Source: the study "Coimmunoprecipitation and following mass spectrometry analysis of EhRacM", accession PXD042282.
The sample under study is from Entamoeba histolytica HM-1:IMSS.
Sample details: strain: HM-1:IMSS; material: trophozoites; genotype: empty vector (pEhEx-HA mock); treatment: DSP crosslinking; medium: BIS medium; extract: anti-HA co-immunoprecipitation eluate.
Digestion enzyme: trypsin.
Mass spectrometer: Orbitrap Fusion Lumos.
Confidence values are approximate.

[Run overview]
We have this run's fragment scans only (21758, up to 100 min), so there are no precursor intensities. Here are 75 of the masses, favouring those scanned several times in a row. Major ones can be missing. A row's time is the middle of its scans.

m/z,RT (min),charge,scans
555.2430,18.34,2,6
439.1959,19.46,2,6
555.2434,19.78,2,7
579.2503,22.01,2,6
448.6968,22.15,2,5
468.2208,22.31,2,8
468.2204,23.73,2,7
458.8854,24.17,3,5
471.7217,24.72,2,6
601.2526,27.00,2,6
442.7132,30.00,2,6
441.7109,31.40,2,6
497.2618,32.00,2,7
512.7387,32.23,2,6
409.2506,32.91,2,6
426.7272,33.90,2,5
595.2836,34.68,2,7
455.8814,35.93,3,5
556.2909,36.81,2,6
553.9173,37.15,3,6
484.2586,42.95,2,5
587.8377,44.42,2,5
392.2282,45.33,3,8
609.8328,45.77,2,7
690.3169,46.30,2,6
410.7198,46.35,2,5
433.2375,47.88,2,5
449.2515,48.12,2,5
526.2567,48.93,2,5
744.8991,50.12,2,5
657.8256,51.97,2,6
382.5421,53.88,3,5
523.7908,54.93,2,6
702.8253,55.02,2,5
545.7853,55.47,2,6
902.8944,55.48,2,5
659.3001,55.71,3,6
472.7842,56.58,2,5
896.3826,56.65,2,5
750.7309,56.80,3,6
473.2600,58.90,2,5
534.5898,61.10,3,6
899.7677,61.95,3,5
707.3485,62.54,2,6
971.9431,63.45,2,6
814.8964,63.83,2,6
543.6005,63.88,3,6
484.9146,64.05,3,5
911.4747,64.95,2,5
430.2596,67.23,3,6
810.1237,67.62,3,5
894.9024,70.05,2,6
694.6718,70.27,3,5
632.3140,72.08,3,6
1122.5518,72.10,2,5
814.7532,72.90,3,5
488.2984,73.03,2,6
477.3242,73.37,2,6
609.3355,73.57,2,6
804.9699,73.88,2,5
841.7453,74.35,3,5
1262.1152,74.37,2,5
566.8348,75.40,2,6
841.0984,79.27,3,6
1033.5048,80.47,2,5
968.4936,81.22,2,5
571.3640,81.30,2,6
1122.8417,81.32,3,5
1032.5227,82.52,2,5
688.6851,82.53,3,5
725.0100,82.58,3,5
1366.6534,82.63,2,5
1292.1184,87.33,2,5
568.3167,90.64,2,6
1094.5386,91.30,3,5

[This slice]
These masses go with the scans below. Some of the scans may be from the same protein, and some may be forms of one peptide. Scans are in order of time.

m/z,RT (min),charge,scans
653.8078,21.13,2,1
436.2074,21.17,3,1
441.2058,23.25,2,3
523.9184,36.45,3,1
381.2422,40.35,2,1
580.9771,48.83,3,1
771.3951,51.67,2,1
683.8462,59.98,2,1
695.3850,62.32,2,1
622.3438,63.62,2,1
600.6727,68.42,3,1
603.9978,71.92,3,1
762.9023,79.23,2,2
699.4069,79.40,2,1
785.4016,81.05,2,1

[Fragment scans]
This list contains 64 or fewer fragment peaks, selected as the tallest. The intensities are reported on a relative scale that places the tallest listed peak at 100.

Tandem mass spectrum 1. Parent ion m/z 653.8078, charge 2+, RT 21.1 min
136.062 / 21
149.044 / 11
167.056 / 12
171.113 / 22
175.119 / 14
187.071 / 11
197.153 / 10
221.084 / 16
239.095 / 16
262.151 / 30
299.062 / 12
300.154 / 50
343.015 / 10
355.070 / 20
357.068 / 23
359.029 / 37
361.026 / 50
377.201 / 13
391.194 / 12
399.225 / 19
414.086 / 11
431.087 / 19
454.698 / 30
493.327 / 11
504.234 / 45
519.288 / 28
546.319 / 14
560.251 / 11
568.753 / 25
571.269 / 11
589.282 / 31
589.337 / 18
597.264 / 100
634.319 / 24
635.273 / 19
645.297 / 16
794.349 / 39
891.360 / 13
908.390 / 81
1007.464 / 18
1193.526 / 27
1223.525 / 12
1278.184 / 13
Suggested sequence: IGEVNC[Carbamidomethyl]DKESR
Confidence: confident, 99%
Source protein: Thioredoxin, putative (EHI_068390, C4LU31)
Peak annotations: b(2) at 171.113 | y(1) at 175.119 | GE internal at 187.071 | y(2) at 262.151 | b(3) at 300.154 | y(3) at 391.194 | b(4) at 399.225 | y(7)++ at 454.698 | y(8)++ at 504.234 | y(4) at 519.288 | y(9)++ at 568.753 | y(10)++ at 597.264 | y(5) at 634.319 | precursor-NH3++ at 645.297 | y(6) at 794.349 | y(7)-NH3 at 891.360 | y(7) at 908.390 | y(8) at 1007.464 | y(10) at 1193.526

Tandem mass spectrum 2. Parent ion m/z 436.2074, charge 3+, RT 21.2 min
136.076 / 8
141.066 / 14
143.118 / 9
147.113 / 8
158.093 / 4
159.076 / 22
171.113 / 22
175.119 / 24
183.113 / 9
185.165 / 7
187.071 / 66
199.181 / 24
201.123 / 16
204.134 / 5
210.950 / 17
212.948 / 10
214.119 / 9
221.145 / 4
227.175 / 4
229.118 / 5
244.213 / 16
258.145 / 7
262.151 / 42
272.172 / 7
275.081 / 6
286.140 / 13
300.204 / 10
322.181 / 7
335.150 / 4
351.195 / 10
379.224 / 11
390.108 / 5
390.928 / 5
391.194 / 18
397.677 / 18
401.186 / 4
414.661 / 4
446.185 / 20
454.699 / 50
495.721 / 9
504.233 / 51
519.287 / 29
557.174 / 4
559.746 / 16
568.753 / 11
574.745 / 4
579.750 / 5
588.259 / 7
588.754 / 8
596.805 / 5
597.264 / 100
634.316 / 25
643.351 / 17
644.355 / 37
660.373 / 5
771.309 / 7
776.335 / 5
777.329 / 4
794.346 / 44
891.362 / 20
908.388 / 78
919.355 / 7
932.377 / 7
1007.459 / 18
The same neutral mass as scan 1, at another charge and at about the same time. Recurring here: that scan's y(5), y(6), y(7), y(7)++, y(8), y(8)++, y(9)++ and y(10)++.
Suggested sequence: IGEVNC[Carbamidomethyl]DKESR
Confidence: confident, 99%
Source protein: Thioredoxin, putative (EHI_068390, C4LU31)
Peak annotations: a(2) at 143.118 | y(1)-NH3 at 158.093 | GE-CO internal at 159.076 | b(2) at 171.113 | y(1) at 175.119 | GE internal at 187.071 | EV-CO internal at 201.123 | VN internal at 214.119 | EV internal at 229.118 | KE internal at 258.145 | y(2) at 262.151 | NC[Carbamidomethyl] internal at 275.081 | GEV internal at 286.140 | NC[Carbamidomethyl]D internal at 390.108 | y(3) at 391.194 | y(6)++ at 397.677 | y(7)-NH3++ at 446.185 | y(7)++ at 454.699 | y(8)-NH3++ at 495.721 | y(8)++ at 504.233 | y(4) at 519.287 | y(9)-H2O++ at 559.746 | y(9)++ at 568.753 | y(10)-H2O++ at 588.259 | y(10)-NH3++ at 588.754 | y(10)++ at 597.264 | y(5) at 634.316 | y(6)-H2O at 776.335 | y(6) at 794.346 | y(7)-NH3 at 891.362 | y(7) at 908.388 | y(8) at 1007.459

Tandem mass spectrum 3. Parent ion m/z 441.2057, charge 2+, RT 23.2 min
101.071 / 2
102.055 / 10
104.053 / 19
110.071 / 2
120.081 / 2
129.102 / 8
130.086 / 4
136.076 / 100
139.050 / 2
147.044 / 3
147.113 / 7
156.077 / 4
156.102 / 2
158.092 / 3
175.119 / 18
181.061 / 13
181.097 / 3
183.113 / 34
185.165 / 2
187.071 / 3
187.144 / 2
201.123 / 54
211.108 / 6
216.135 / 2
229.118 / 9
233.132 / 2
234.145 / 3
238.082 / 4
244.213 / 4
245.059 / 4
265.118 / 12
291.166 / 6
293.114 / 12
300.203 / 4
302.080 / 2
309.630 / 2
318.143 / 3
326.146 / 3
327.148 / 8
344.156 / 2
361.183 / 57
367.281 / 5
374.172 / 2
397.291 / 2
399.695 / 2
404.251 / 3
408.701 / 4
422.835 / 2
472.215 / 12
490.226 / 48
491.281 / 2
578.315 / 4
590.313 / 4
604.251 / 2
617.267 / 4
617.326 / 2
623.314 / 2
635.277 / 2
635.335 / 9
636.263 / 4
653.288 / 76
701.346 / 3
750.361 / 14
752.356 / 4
Suggested sequence: EVYEGER
Confidence: confident, 99%
Source protein: Thioredoxin, putative (EHI_068390, C4LU31)
Peak annotations: a(1) at 102.055 | Imm-Y at 136.076 | y(1)-NH3 at 158.092 | y(1) at 175.119 | EG internal at 187.071 | a(2) at 201.123 | b(2)-H2O at 211.108 | b(2) at 229.118 | YE-CO internal at 265.118 | YE internal at 293.114 | y(5)-H2O++ at 318.143 | y(5)++ at 327.148 | y(3)-NH3 at 344.156 | y(3) at 361.183 | b(3)-H2O at 374.172 | y(4)-H2O at 472.215 | y(4) at 490.226 | y(5)-H2O at 635.277 | y(5)-NH3 at 636.263 | y(5) at 653.288 | y(6) at 752.356

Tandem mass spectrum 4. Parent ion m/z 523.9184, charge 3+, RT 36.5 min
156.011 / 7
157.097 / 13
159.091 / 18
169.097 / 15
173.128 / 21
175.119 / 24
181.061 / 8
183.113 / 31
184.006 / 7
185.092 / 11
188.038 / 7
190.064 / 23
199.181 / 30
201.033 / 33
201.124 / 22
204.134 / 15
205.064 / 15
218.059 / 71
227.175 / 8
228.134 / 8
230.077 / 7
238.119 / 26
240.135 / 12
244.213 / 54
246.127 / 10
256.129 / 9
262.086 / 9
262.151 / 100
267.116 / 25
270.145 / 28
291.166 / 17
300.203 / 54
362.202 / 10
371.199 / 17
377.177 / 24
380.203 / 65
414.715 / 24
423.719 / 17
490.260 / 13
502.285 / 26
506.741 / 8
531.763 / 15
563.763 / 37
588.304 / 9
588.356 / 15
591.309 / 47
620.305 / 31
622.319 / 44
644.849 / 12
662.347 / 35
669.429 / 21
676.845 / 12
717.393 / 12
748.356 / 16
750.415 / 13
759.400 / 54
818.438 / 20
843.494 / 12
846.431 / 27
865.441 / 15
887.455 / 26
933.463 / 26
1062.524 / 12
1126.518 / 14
Suggested sequence: GC[Carbamidomethyl]IINM[Oxidation]DKPYASGK
Confidence: confident, 99%
Source protein: Uncharacterized protein (EHI_097870, C4M487)
Peak annotations: a(2) at 190.064 | y(2) at 204.134 | b(2) at 218.059 | y(3) at 291.166 | y(4) at 362.202 | y(9)++ at 506.741 | y(10)-CH4SO++ at 531.763 | y(10)++ at 563.763 | y(11)-CH4SO++ at 588.304 | y(11)++ at 620.305 | y(6) at 622.319 | y(12)-CH4SO++ at 644.849 | y(12)++ at 676.845 | y(13)-NH3++ at 748.356 | y(7) at 750.415 | y(8) at 865.441 | y(10)-CH4SO at 1062.524 | y(10) at 1126.518

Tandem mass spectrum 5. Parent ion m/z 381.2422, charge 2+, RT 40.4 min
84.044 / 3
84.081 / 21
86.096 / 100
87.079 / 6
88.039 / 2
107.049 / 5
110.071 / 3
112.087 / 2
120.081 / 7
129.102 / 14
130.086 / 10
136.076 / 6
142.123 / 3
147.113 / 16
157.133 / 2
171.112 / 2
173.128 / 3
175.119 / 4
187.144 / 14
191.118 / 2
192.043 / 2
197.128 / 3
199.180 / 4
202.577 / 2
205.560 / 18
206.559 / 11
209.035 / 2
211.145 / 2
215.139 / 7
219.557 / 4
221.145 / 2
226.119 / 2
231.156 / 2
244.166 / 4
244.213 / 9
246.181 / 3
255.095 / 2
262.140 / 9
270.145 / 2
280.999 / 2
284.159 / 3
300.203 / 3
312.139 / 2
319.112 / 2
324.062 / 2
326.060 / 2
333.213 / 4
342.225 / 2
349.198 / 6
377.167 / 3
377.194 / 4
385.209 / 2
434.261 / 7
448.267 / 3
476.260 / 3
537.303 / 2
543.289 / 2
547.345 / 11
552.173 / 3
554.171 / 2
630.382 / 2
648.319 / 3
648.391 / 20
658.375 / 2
Suggested sequence: ITLTSVK
Confidence: confident, 98%
Source protein: Uncharacterized protein (EHI_097870, C4M487)
Peak annotations: Imm-K-NH3 at 84.081 | Imm-L/I at 86.096 | y(1)-H2O at 129.102 | y(1)-NH3 at 130.086 | y(1) at 147.113 | a(2) at 187.144 | b(2)-H2O at 197.128 | b(2) at 215.139 | y(2) at 246.181 | y(3) at 333.213 | y(4) at 434.261 | y(5) at 547.345 | y(6)-H2O at 630.382 | y(6) at 648.391

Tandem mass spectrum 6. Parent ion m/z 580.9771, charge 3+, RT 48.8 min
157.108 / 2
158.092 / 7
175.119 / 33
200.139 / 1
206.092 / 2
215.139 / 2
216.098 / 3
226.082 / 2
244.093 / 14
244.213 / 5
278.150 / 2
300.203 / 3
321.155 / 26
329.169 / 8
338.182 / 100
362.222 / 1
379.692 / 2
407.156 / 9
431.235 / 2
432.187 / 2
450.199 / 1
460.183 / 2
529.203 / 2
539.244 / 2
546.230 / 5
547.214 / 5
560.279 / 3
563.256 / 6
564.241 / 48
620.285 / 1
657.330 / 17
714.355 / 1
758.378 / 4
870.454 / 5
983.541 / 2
Suggested sequence: AKLEEIEGITPEQQR
Confidence: confident, 99%
Source protein: Ubiquitin-like, putative (EHI_103510, C4LVJ5)
Peak annotations: y(1)-H2O at 157.108 | y(1)-NH3 at 158.092 | y(1) at 175.119 | b(2) at 200.139 | y(5)++ at 329.169 | y(6)++ at 379.692 | y(3) at 431.235 | y(4) at 560.279 | y(5) at 657.330 | y(6) at 758.378 | b(8) at 870.454 | b(9) at 983.541

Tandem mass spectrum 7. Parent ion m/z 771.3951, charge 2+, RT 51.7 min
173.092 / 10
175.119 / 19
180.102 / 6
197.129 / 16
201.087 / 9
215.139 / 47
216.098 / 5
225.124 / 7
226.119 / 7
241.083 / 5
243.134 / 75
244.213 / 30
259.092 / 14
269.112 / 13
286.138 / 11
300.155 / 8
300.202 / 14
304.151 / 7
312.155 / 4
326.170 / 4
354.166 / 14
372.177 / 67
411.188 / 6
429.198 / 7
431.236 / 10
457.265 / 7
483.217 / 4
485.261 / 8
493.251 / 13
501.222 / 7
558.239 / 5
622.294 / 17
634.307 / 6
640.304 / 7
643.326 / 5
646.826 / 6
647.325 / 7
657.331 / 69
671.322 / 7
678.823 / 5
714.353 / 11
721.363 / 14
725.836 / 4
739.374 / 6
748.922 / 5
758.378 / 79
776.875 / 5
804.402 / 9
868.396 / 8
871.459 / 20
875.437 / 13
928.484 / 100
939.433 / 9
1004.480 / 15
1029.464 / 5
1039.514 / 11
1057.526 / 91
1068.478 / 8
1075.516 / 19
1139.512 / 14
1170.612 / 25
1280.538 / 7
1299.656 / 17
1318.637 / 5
Against scan 6, this peptide measures about 199.13 Da lighter. The peaks in common include scan 6's y(1), y(3), y(5) and y(6). Shifted by that mass: that scan's b(8) to 671.322 (b(6) here).
Suggested sequence: LEEIEGITPEQQR
Confidence: confident, 99%
Source protein: Ubiquitin-like, putative (EHI_103510, C4LVJ5)
Peak annotations: y(1) at 175.119 | a(2) at 215.139 | b(2)-H2O at 225.124 | EE-H2O internal at 241.083 | b(2) at 243.134 | EE internal at 259.092 | IEG internal at 300.155 | b(3)-H2O at 354.166 | b(3) at 372.177 | EIEG internal at 429.198 | y(3) at 431.236 | a(4) at 457.265 | PEQQ internal at 483.217 | b(4) at 485.261 | EEIE internal at 501.222 | y(5)-NH3 at 640.304 | a(6) at 643.326 | y(5) at 657.331 | b(6) at 671.322 | y(6) at 758.378 | y(7) at 871.459 | y(8) at 928.484 | y(9)-H2O at 1039.514 | y(9) at 1057.526 | y(10) at 1170.612 | y(11) at 1299.656

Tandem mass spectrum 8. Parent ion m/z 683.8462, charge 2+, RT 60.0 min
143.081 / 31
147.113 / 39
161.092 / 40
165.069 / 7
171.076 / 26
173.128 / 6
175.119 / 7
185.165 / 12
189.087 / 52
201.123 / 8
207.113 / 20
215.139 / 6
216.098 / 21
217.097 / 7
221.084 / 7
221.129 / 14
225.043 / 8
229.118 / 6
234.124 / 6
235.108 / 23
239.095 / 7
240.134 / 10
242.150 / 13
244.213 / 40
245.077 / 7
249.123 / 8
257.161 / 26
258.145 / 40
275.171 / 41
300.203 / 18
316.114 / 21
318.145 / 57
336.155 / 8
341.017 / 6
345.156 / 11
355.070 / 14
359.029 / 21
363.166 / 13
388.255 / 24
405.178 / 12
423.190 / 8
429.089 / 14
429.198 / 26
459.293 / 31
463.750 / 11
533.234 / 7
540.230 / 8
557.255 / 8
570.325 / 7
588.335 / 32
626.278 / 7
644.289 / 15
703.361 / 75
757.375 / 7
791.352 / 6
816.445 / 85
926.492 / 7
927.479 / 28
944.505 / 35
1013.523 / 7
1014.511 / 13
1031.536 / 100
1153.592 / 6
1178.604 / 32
Suggested sequence: STFSQLDEAIQK
Confidence: confident, 99%
Source protein: Thioredoxin, putative (EHI_068390, C4LU31)
Peak annotations: y(1) at 147.113 | a(2) at 161.092 | b(2)-H2O at 171.076 | b(2) at 189.087 | LD-CO internal at 201.123 | FS-CO internal at 207.113 | SQ internal at 216.098 | FS-H2O internal at 217.097 | TF-CO internal at 221.129 | LD internal at 229.118 | FS internal at 235.108 | QL internal at 242.150 | DE internal at 245.077 | TF internal at 249.123 | y(2)-H2O at 257.161 | y(2)-NH3 at 258.145 | y(2) at 275.171 | DEA internal at 316.114 | b(3)-H2O at 318.145 | b(3) at 336.155 | FSQ-H2O internal at 345.156 | FSQ internal at 363.166 | y(3) at 388.255 | b(4)-H2O at 405.178 | b(4) at 423.190 | LDEA internal at 429.198 | y(4) at 459.293 | y(8)-H2O++ at 463.750 | b(5)-H2O at 533.234 | y(5)-H2O at 570.325 | y(5) at 588.335 | y(6) at 703.361 | y(7) at 816.445 | y(8)-H2O at 926.492 | y(8)-NH3 at 927.479 | y(8) at 944.505 | y(9)-H2O at 1013.523 | y(9)-NH3 at 1014.511 | y(9) at 1031.536 | y(10) at 1178.604

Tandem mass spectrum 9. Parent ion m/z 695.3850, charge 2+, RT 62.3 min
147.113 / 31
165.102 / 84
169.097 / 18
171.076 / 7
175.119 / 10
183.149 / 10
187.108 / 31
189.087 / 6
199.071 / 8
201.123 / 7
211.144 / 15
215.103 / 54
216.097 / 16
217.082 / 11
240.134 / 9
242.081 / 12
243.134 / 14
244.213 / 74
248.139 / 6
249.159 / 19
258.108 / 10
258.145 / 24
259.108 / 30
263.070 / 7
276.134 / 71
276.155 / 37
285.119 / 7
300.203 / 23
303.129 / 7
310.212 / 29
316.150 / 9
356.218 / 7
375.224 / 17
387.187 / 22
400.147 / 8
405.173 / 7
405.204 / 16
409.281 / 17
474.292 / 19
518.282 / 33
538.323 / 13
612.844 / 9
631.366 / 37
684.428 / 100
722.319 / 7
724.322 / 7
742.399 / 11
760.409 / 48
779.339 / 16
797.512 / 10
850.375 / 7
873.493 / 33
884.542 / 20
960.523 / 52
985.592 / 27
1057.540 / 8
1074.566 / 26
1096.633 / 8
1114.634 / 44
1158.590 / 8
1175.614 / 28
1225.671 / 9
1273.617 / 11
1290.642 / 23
Suggested sequence: FQETSIPIVVEK
Confidence: confident, 99%
Source protein: Uncharacterized protein (EHI_097870, C4M487)
Peak annotations: y(1) at 147.113 | a(2) at 248.139 | y(2)-H2O at 258.145 | b(2)-NH3 at 259.108 | b(2) at 276.134 | y(2) at 276.155 | PIV internal at 310.212 | y(3) at 375.224 | b(3) at 405.173 | PIVV internal at 409.281 | y(4) at 474.292 | PIVVE internal at 538.323 | y(11)-H2O++ at 612.844 | y(6) at 684.428 | y(7) at 797.512 | y(8) at 884.542 | y(9) at 985.592 | y(10)-H2O at 1096.633 | y(11)-NH3 at 1225.671
Further peaks fit a co-eluting peptide: VDTNSLELLEEK/2 at m/z 695.36, with b(2) at 215.103 | b(3) at 316.150 | y(4) at 518.282 | y(5) at 631.366 | y(6) at 760.409 | y(7) at 873.493 | y(8) at 960.523 | y(9) at 1074.566 | y(10) at 1175.614 | y(11) at 1290.642

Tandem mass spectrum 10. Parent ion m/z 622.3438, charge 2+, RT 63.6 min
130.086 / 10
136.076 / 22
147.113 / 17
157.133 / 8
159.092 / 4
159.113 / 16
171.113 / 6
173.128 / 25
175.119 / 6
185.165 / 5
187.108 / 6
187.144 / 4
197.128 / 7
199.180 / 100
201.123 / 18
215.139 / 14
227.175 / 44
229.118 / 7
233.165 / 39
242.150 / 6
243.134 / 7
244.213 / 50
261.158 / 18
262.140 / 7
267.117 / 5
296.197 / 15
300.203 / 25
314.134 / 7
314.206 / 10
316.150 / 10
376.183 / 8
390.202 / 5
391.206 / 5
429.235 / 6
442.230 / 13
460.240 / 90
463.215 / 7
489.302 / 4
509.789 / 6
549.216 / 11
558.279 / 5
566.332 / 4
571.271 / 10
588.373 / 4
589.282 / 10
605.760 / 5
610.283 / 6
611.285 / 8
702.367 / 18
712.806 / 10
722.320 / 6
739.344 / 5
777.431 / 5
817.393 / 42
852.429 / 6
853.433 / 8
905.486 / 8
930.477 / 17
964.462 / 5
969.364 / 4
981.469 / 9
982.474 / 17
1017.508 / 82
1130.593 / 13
Suggested sequence: ILSIDLEPTDK
Confidence: confident, 99%
Source protein: Ubiquitin-like, putative (EHI_103510, C4LVJ5)
Peak annotations: y(1)-NH3 at 130.086 | y(1) at 147.113 | LS-CO internal at 173.128 | a(2) at 199.180 | LS internal at 201.123 | LE-CO internal at 215.139 | b(2) at 227.175 | ID internal at 229.118 | LE internal at 243.134 | y(2) at 262.140 | b(3)-H2O at 296.197 | PTD internal at 314.134 | b(3) at 314.206 | SID internal at 316.150 | LSID internal at 429.235 | y(4)-H2O at 442.230 | y(4) at 460.240 | y(5)-H2O at 571.271 | y(5) at 589.282 | y(6) at 702.367 | y(7) at 817.393 | y(8) at 930.477 | y(9) at 1017.508 | y(10) at 1130.593

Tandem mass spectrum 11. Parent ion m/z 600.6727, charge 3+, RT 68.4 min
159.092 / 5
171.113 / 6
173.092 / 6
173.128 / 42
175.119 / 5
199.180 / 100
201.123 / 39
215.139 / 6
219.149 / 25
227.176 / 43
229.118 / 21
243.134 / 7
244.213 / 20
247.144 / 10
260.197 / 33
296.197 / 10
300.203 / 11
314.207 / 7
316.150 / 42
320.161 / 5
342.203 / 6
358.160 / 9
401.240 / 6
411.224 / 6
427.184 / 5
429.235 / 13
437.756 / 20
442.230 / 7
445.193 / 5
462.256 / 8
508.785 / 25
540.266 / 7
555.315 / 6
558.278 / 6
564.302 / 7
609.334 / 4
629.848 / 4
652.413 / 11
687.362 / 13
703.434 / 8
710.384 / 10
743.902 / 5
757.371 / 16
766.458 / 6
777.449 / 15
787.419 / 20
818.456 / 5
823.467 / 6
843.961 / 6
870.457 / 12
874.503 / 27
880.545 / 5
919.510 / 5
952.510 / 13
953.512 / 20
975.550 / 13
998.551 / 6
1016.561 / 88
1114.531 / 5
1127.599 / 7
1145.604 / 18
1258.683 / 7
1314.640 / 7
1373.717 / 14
Relative to scan 10, the neutral mass is about 556.32 Da heavier. The peaks in common include scan 10's b(2) and b(3). Moved by the same mass: that scan's y(1) to 703.434 (y(6) here), y(2) to 818.456 (y(7) here), y(4) to 1016.561 (y(9) here), y(5) to 1145.604 (y(10) here), y(6) to 1258.683 (y(11) here).
Suggested sequence: ILSIDLEPTDKISDLK
Confidence: confident, 99%
Source protein: Ubiquitin-like, putative (EHI_103510, C4LVJ5)
Peak annotations: LS-CO internal at 173.128 | a(2) at 199.180 | LS internal at 201.123 | LE-CO internal at 215.139 | b(2) at 227.176 | ID internal at 229.118 | LE internal at 243.134 | y(2) at 260.197 | b(3)-H2O at 296.197 | b(3) at 314.207 | SID internal at 316.150 | IDL internal at 342.203 | DLE internal at 358.160 | LSID internal at 429.235 | PTDK internal at 442.230 | y(4) at 462.256 | y(9)++ at 508.785 | PTDKI internal at 555.315 | y(10)-H2O++ at 564.302 | y(11)++ at 629.848 | y(12)++ at 687.362 | y(6) at 703.434 | y(13)++ at 743.902 | y(14)++ at 787.419 | y(7) at 818.456 | y(15)++ at 843.961 | y(8) at 919.510 | y(9)-H2O at 998.551 | y(9) at 1016.561 | y(10)-H2O at 1127.599 | y(10) at 1145.604 | y(11) at 1258.683 | y(12) at 1373.717
Further peaks fit a co-eluting peptide: FVELTTSVFR/2 at m/z 599.83, with y(1) at 175.119 | b(2) at 247.144 | y(5) at 609.334 | y(6) at 710.384 | y(7) at 823.467 | y(8) at 952.510

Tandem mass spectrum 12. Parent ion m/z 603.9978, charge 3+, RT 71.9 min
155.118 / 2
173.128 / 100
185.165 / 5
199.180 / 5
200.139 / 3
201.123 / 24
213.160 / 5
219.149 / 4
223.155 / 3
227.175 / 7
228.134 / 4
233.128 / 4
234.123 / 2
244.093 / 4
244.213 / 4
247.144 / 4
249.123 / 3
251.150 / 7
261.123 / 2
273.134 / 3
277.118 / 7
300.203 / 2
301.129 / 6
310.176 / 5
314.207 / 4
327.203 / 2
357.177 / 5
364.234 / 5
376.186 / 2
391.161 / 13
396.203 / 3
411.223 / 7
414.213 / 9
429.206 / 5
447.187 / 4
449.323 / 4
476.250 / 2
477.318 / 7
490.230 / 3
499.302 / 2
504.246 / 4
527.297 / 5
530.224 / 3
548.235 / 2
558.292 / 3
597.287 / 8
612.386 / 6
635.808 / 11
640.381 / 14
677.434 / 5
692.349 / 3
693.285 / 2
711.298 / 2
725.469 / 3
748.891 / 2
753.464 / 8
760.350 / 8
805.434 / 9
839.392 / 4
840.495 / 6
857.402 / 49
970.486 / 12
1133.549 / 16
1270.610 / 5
Suggested sequence: TVLLLHYIPYGETYK
Confidence: confident, 99%
Source protein: Thioredoxin, putative (EHI_068390, C4LU31)
Peak annotations: a(2) at 173.128 | VL-CO internal at 185.165 | LL-CO internal at 199.180 | b(2) at 201.123 | VL internal at 213.160 | LH-CO internal at 223.155 | LL internal at 227.175 | PY-CO internal at 233.128 | LH internal at 251.150 | PY internal at 261.123 | HY-CO internal at 273.134 | HY internal at 301.129 | y(2) at 310.176 | b(3) at 314.207 | LLH internal at 364.234 | y(3) at 411.223 | LHY internal at 414.213 | y(7)++ at 429.206 | PYGE internal at 447.187 | LLLH internal at 477.318 | LLHY internal at 527.297 | PYGET internal at 548.235 | y(5) at 597.287 | y(10)++ at 635.808 | b(6) at 677.434 | y(11)++ at 692.349 | PYGETY internal at 711.298 | y(12)++ at 748.891 | y(6) at 760.350 | y(13)++ at 805.434 | y(7)-H2O at 839.392 | b(7) at 840.495 | y(7) at 857.402 | y(8) at 970.486 | y(9) at 1133.549 | y(10) at 1270.610

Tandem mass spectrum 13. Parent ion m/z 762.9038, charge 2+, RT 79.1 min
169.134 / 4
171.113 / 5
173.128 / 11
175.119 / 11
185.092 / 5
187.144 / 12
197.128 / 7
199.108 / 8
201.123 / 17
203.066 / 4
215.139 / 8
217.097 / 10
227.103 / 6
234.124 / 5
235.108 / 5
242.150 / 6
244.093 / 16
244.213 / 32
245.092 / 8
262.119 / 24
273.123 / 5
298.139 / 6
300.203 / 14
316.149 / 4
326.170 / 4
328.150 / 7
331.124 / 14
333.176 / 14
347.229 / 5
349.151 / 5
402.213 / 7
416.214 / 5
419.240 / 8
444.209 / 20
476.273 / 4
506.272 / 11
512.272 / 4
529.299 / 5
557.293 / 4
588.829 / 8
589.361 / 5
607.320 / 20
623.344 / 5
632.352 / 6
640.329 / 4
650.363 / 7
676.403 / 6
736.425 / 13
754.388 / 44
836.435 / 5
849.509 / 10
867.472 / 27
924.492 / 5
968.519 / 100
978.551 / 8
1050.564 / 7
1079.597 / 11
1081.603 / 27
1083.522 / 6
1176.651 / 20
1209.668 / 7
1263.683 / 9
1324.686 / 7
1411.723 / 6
Suggested sequence: LSDQITLFTSPFR
Confidence: confident, 99%
Source protein: Uncharacterized protein (EHI_097870, C4M487)
Peak annotations: a(2) at 173.128 | y(1) at 175.119 | SP internal at 185.092 | IT-CO internal at 187.144 | IT-H2O internal at 197.128 | b(2) at 201.123 | SD internal at 203.066 | IT internal at 215.139 | QI internal at 242.150 | DQ internal at 244.093 | b(3)-H2O at 298.139 | b(3) at 316.149 | SDQ internal at 331.124 | y(3)-NH3 at 402.213 | a(4) at 416.214 | y(3) at 419.240 | b(4) at 444.209 | y(4) at 506.272 | a(5) at 529.299 | b(5) at 557.293 | y(5) at 607.320 | b(6)-H2O at 640.329 | y(6) at 754.388 | y(7) at 867.472 | y(8) at 968.519 | y(9) at 1081.603 | y(10) at 1209.668 | y(11) at 1324.686 | y(12) at 1411.723
Further peaks fit a co-eluting peptide: FNSPTEIFLETVK/2 at m/z 762.90, with b(2) at 262.119 | y(3) at 347.229 | b(3) at 349.151 | y(4) at 476.273 | y(6) at 736.425 | y(7) at 849.509 | y(8) at 978.551 | y(9) at 1079.597 | y(10) at 1176.651 | y(11) at 1263.683

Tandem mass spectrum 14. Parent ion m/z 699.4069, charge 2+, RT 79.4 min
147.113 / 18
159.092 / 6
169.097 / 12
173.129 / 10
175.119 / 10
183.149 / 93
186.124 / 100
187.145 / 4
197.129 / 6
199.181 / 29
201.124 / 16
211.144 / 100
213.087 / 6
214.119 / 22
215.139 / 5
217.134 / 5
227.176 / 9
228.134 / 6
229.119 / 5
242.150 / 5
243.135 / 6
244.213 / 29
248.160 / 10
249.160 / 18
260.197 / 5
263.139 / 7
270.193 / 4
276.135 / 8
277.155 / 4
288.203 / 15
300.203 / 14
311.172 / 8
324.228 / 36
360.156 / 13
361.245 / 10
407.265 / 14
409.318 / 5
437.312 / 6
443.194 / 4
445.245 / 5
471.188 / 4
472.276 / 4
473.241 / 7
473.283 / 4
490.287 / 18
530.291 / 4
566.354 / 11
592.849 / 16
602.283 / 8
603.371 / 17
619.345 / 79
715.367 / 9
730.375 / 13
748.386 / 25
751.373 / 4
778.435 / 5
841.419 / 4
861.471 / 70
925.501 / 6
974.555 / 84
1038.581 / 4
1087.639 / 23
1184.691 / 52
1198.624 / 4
Suggested sequence: NVPLIIEPDFIK
Confidence: confident, 99%
Source protein: Uncharacterized protein (EHI_126950, C4LWX1)
Peak annotations: y(1) at 147.113 | PL-CO internal at 183.149 | a(2) at 186.124 | VP internal at 197.129 | LI-CO internal at 199.181 | PL internal at 211.144 | PD internal at 213.087 | b(2) at 214.119 | IE-CO internal at 215.139 | LI internal at 227.176 | IE internal at 243.135 | y(2) at 260.197 | b(3) at 311.172 | PLI internal at 324.228 | PDF internal at 360.156 | y(3) at 407.265 | PLII internal at 437.312 | PDFI internal at 473.241 | PLIIE internal at 566.354 | y(10)++ at 592.849 | y(5) at 619.345 | y(6)-H2O at 730.375 | y(6) at 748.386 | y(7) at 861.471 | y(8) at 974.555 | y(9) at 1087.639 | y(10) at 1184.691

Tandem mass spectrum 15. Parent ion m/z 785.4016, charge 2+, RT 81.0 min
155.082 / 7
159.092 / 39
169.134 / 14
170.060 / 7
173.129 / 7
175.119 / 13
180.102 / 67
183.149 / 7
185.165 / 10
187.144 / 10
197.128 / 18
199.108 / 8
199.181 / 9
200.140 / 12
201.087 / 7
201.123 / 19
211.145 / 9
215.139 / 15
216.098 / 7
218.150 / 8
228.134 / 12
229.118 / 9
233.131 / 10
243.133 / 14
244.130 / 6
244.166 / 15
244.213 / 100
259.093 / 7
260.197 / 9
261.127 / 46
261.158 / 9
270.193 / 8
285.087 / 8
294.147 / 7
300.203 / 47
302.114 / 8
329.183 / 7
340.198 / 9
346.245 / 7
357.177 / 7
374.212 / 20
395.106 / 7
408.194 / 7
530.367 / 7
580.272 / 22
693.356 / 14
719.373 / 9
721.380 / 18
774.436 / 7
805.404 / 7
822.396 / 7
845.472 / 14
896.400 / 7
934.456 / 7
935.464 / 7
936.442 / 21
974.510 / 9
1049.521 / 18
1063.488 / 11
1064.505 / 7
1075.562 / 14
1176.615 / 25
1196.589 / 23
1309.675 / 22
Suggested sequence: IM[Oxidation]LFLNEIGNFDK
Confidence: confident, 99%
Source protein: SGS domain protein (EHI_050290, C4LTQ6)
Peak annotations: b(2)-CH4SO at 197.128 | a(2) at 233.131 | y(2)-H2O at 244.130 | b(2) at 261.127 | LNE internal at 357.177 | b(3) at 374.212 | M[Oxidation]LF internal at 408.194 | y(5) at 580.272 | y(6) at 693.356 | y(7) at 822.396 | y(8) at 936.442 | y(9) at 1049.521 | y(10) at 1196.589 | y(11) at 1309.675

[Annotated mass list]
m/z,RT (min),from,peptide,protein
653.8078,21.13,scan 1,IGEVNC[Carbamidomethyl]DKESR,"Thioredoxin, putative (C4LU31)"
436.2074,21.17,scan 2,IGEVNC[Carbamidomethyl]DKESR,"Thioredoxin, putative (C4LU31)"
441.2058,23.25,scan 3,EVYEGER,"Thioredoxin, putative (C4LU31)"
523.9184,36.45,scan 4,GC[Carbamidomethyl]IINM[Oxidation]DKPYASGK,Uncharacterized protein (C4M487)
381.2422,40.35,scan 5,ITLTSVK,Uncharacterized protein (C4M487)
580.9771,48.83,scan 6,AKLEEIEGITPEQQR,"Ubiquitin-like, putative (C4LVJ5)"
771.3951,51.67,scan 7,LEEIEGITPEQQR,"Ubiquitin-like, putative (C4LVJ5)"
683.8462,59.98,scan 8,STFSQLDEAIQK,"Thioredoxin, putative (C4LU31)"
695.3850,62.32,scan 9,FQETSIPIVVEK,Uncharacterized protein (C4M487)
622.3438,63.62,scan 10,ILSIDLEPTDK,"Ubiquitin-like, putative (C4LVJ5)"
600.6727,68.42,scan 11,ILSIDLEPTDKISDLK,"Ubiquitin-like, putative (C4LVJ5)"
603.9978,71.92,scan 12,TVLLLHYIPYGETYK,"Thioredoxin, putative (C4LU31)"
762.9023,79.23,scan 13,LSDQITLFTSPFR,Uncharacterized protein (C4M487)
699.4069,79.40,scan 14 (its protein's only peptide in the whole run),NVPLIIEPDFIK,Uncharacterized protein (C4LWX1) (rests on one peptide)
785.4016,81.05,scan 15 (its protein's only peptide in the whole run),IM[Oxidation]LFLNEIGNFDK,SGS domain protein (C4LTQ6) (rests on one peptide)

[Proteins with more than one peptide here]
- Scans 1, 2, 3, 8 and 12: 4 peptides of Thioredoxin, putative (EHI_068390, C4LU31). These scans cover residues 36-50, 54-65, 181-191 and 218-224 of its 244 residues.
- Scans 4, 5, 9 and 13: 4 peptides of Uncharacterized protein (EHI_097870, C4M487). These scans cover residues 63-74, 84-97, 112-124 and 186-192 of its 222 residues.
- Scans 6, 7, 10 and 11: 4 peptides of Ubiquitin-like, putative (EHI_103510, C4LVJ5). These scans cover residues 12-42 of its 77 residues.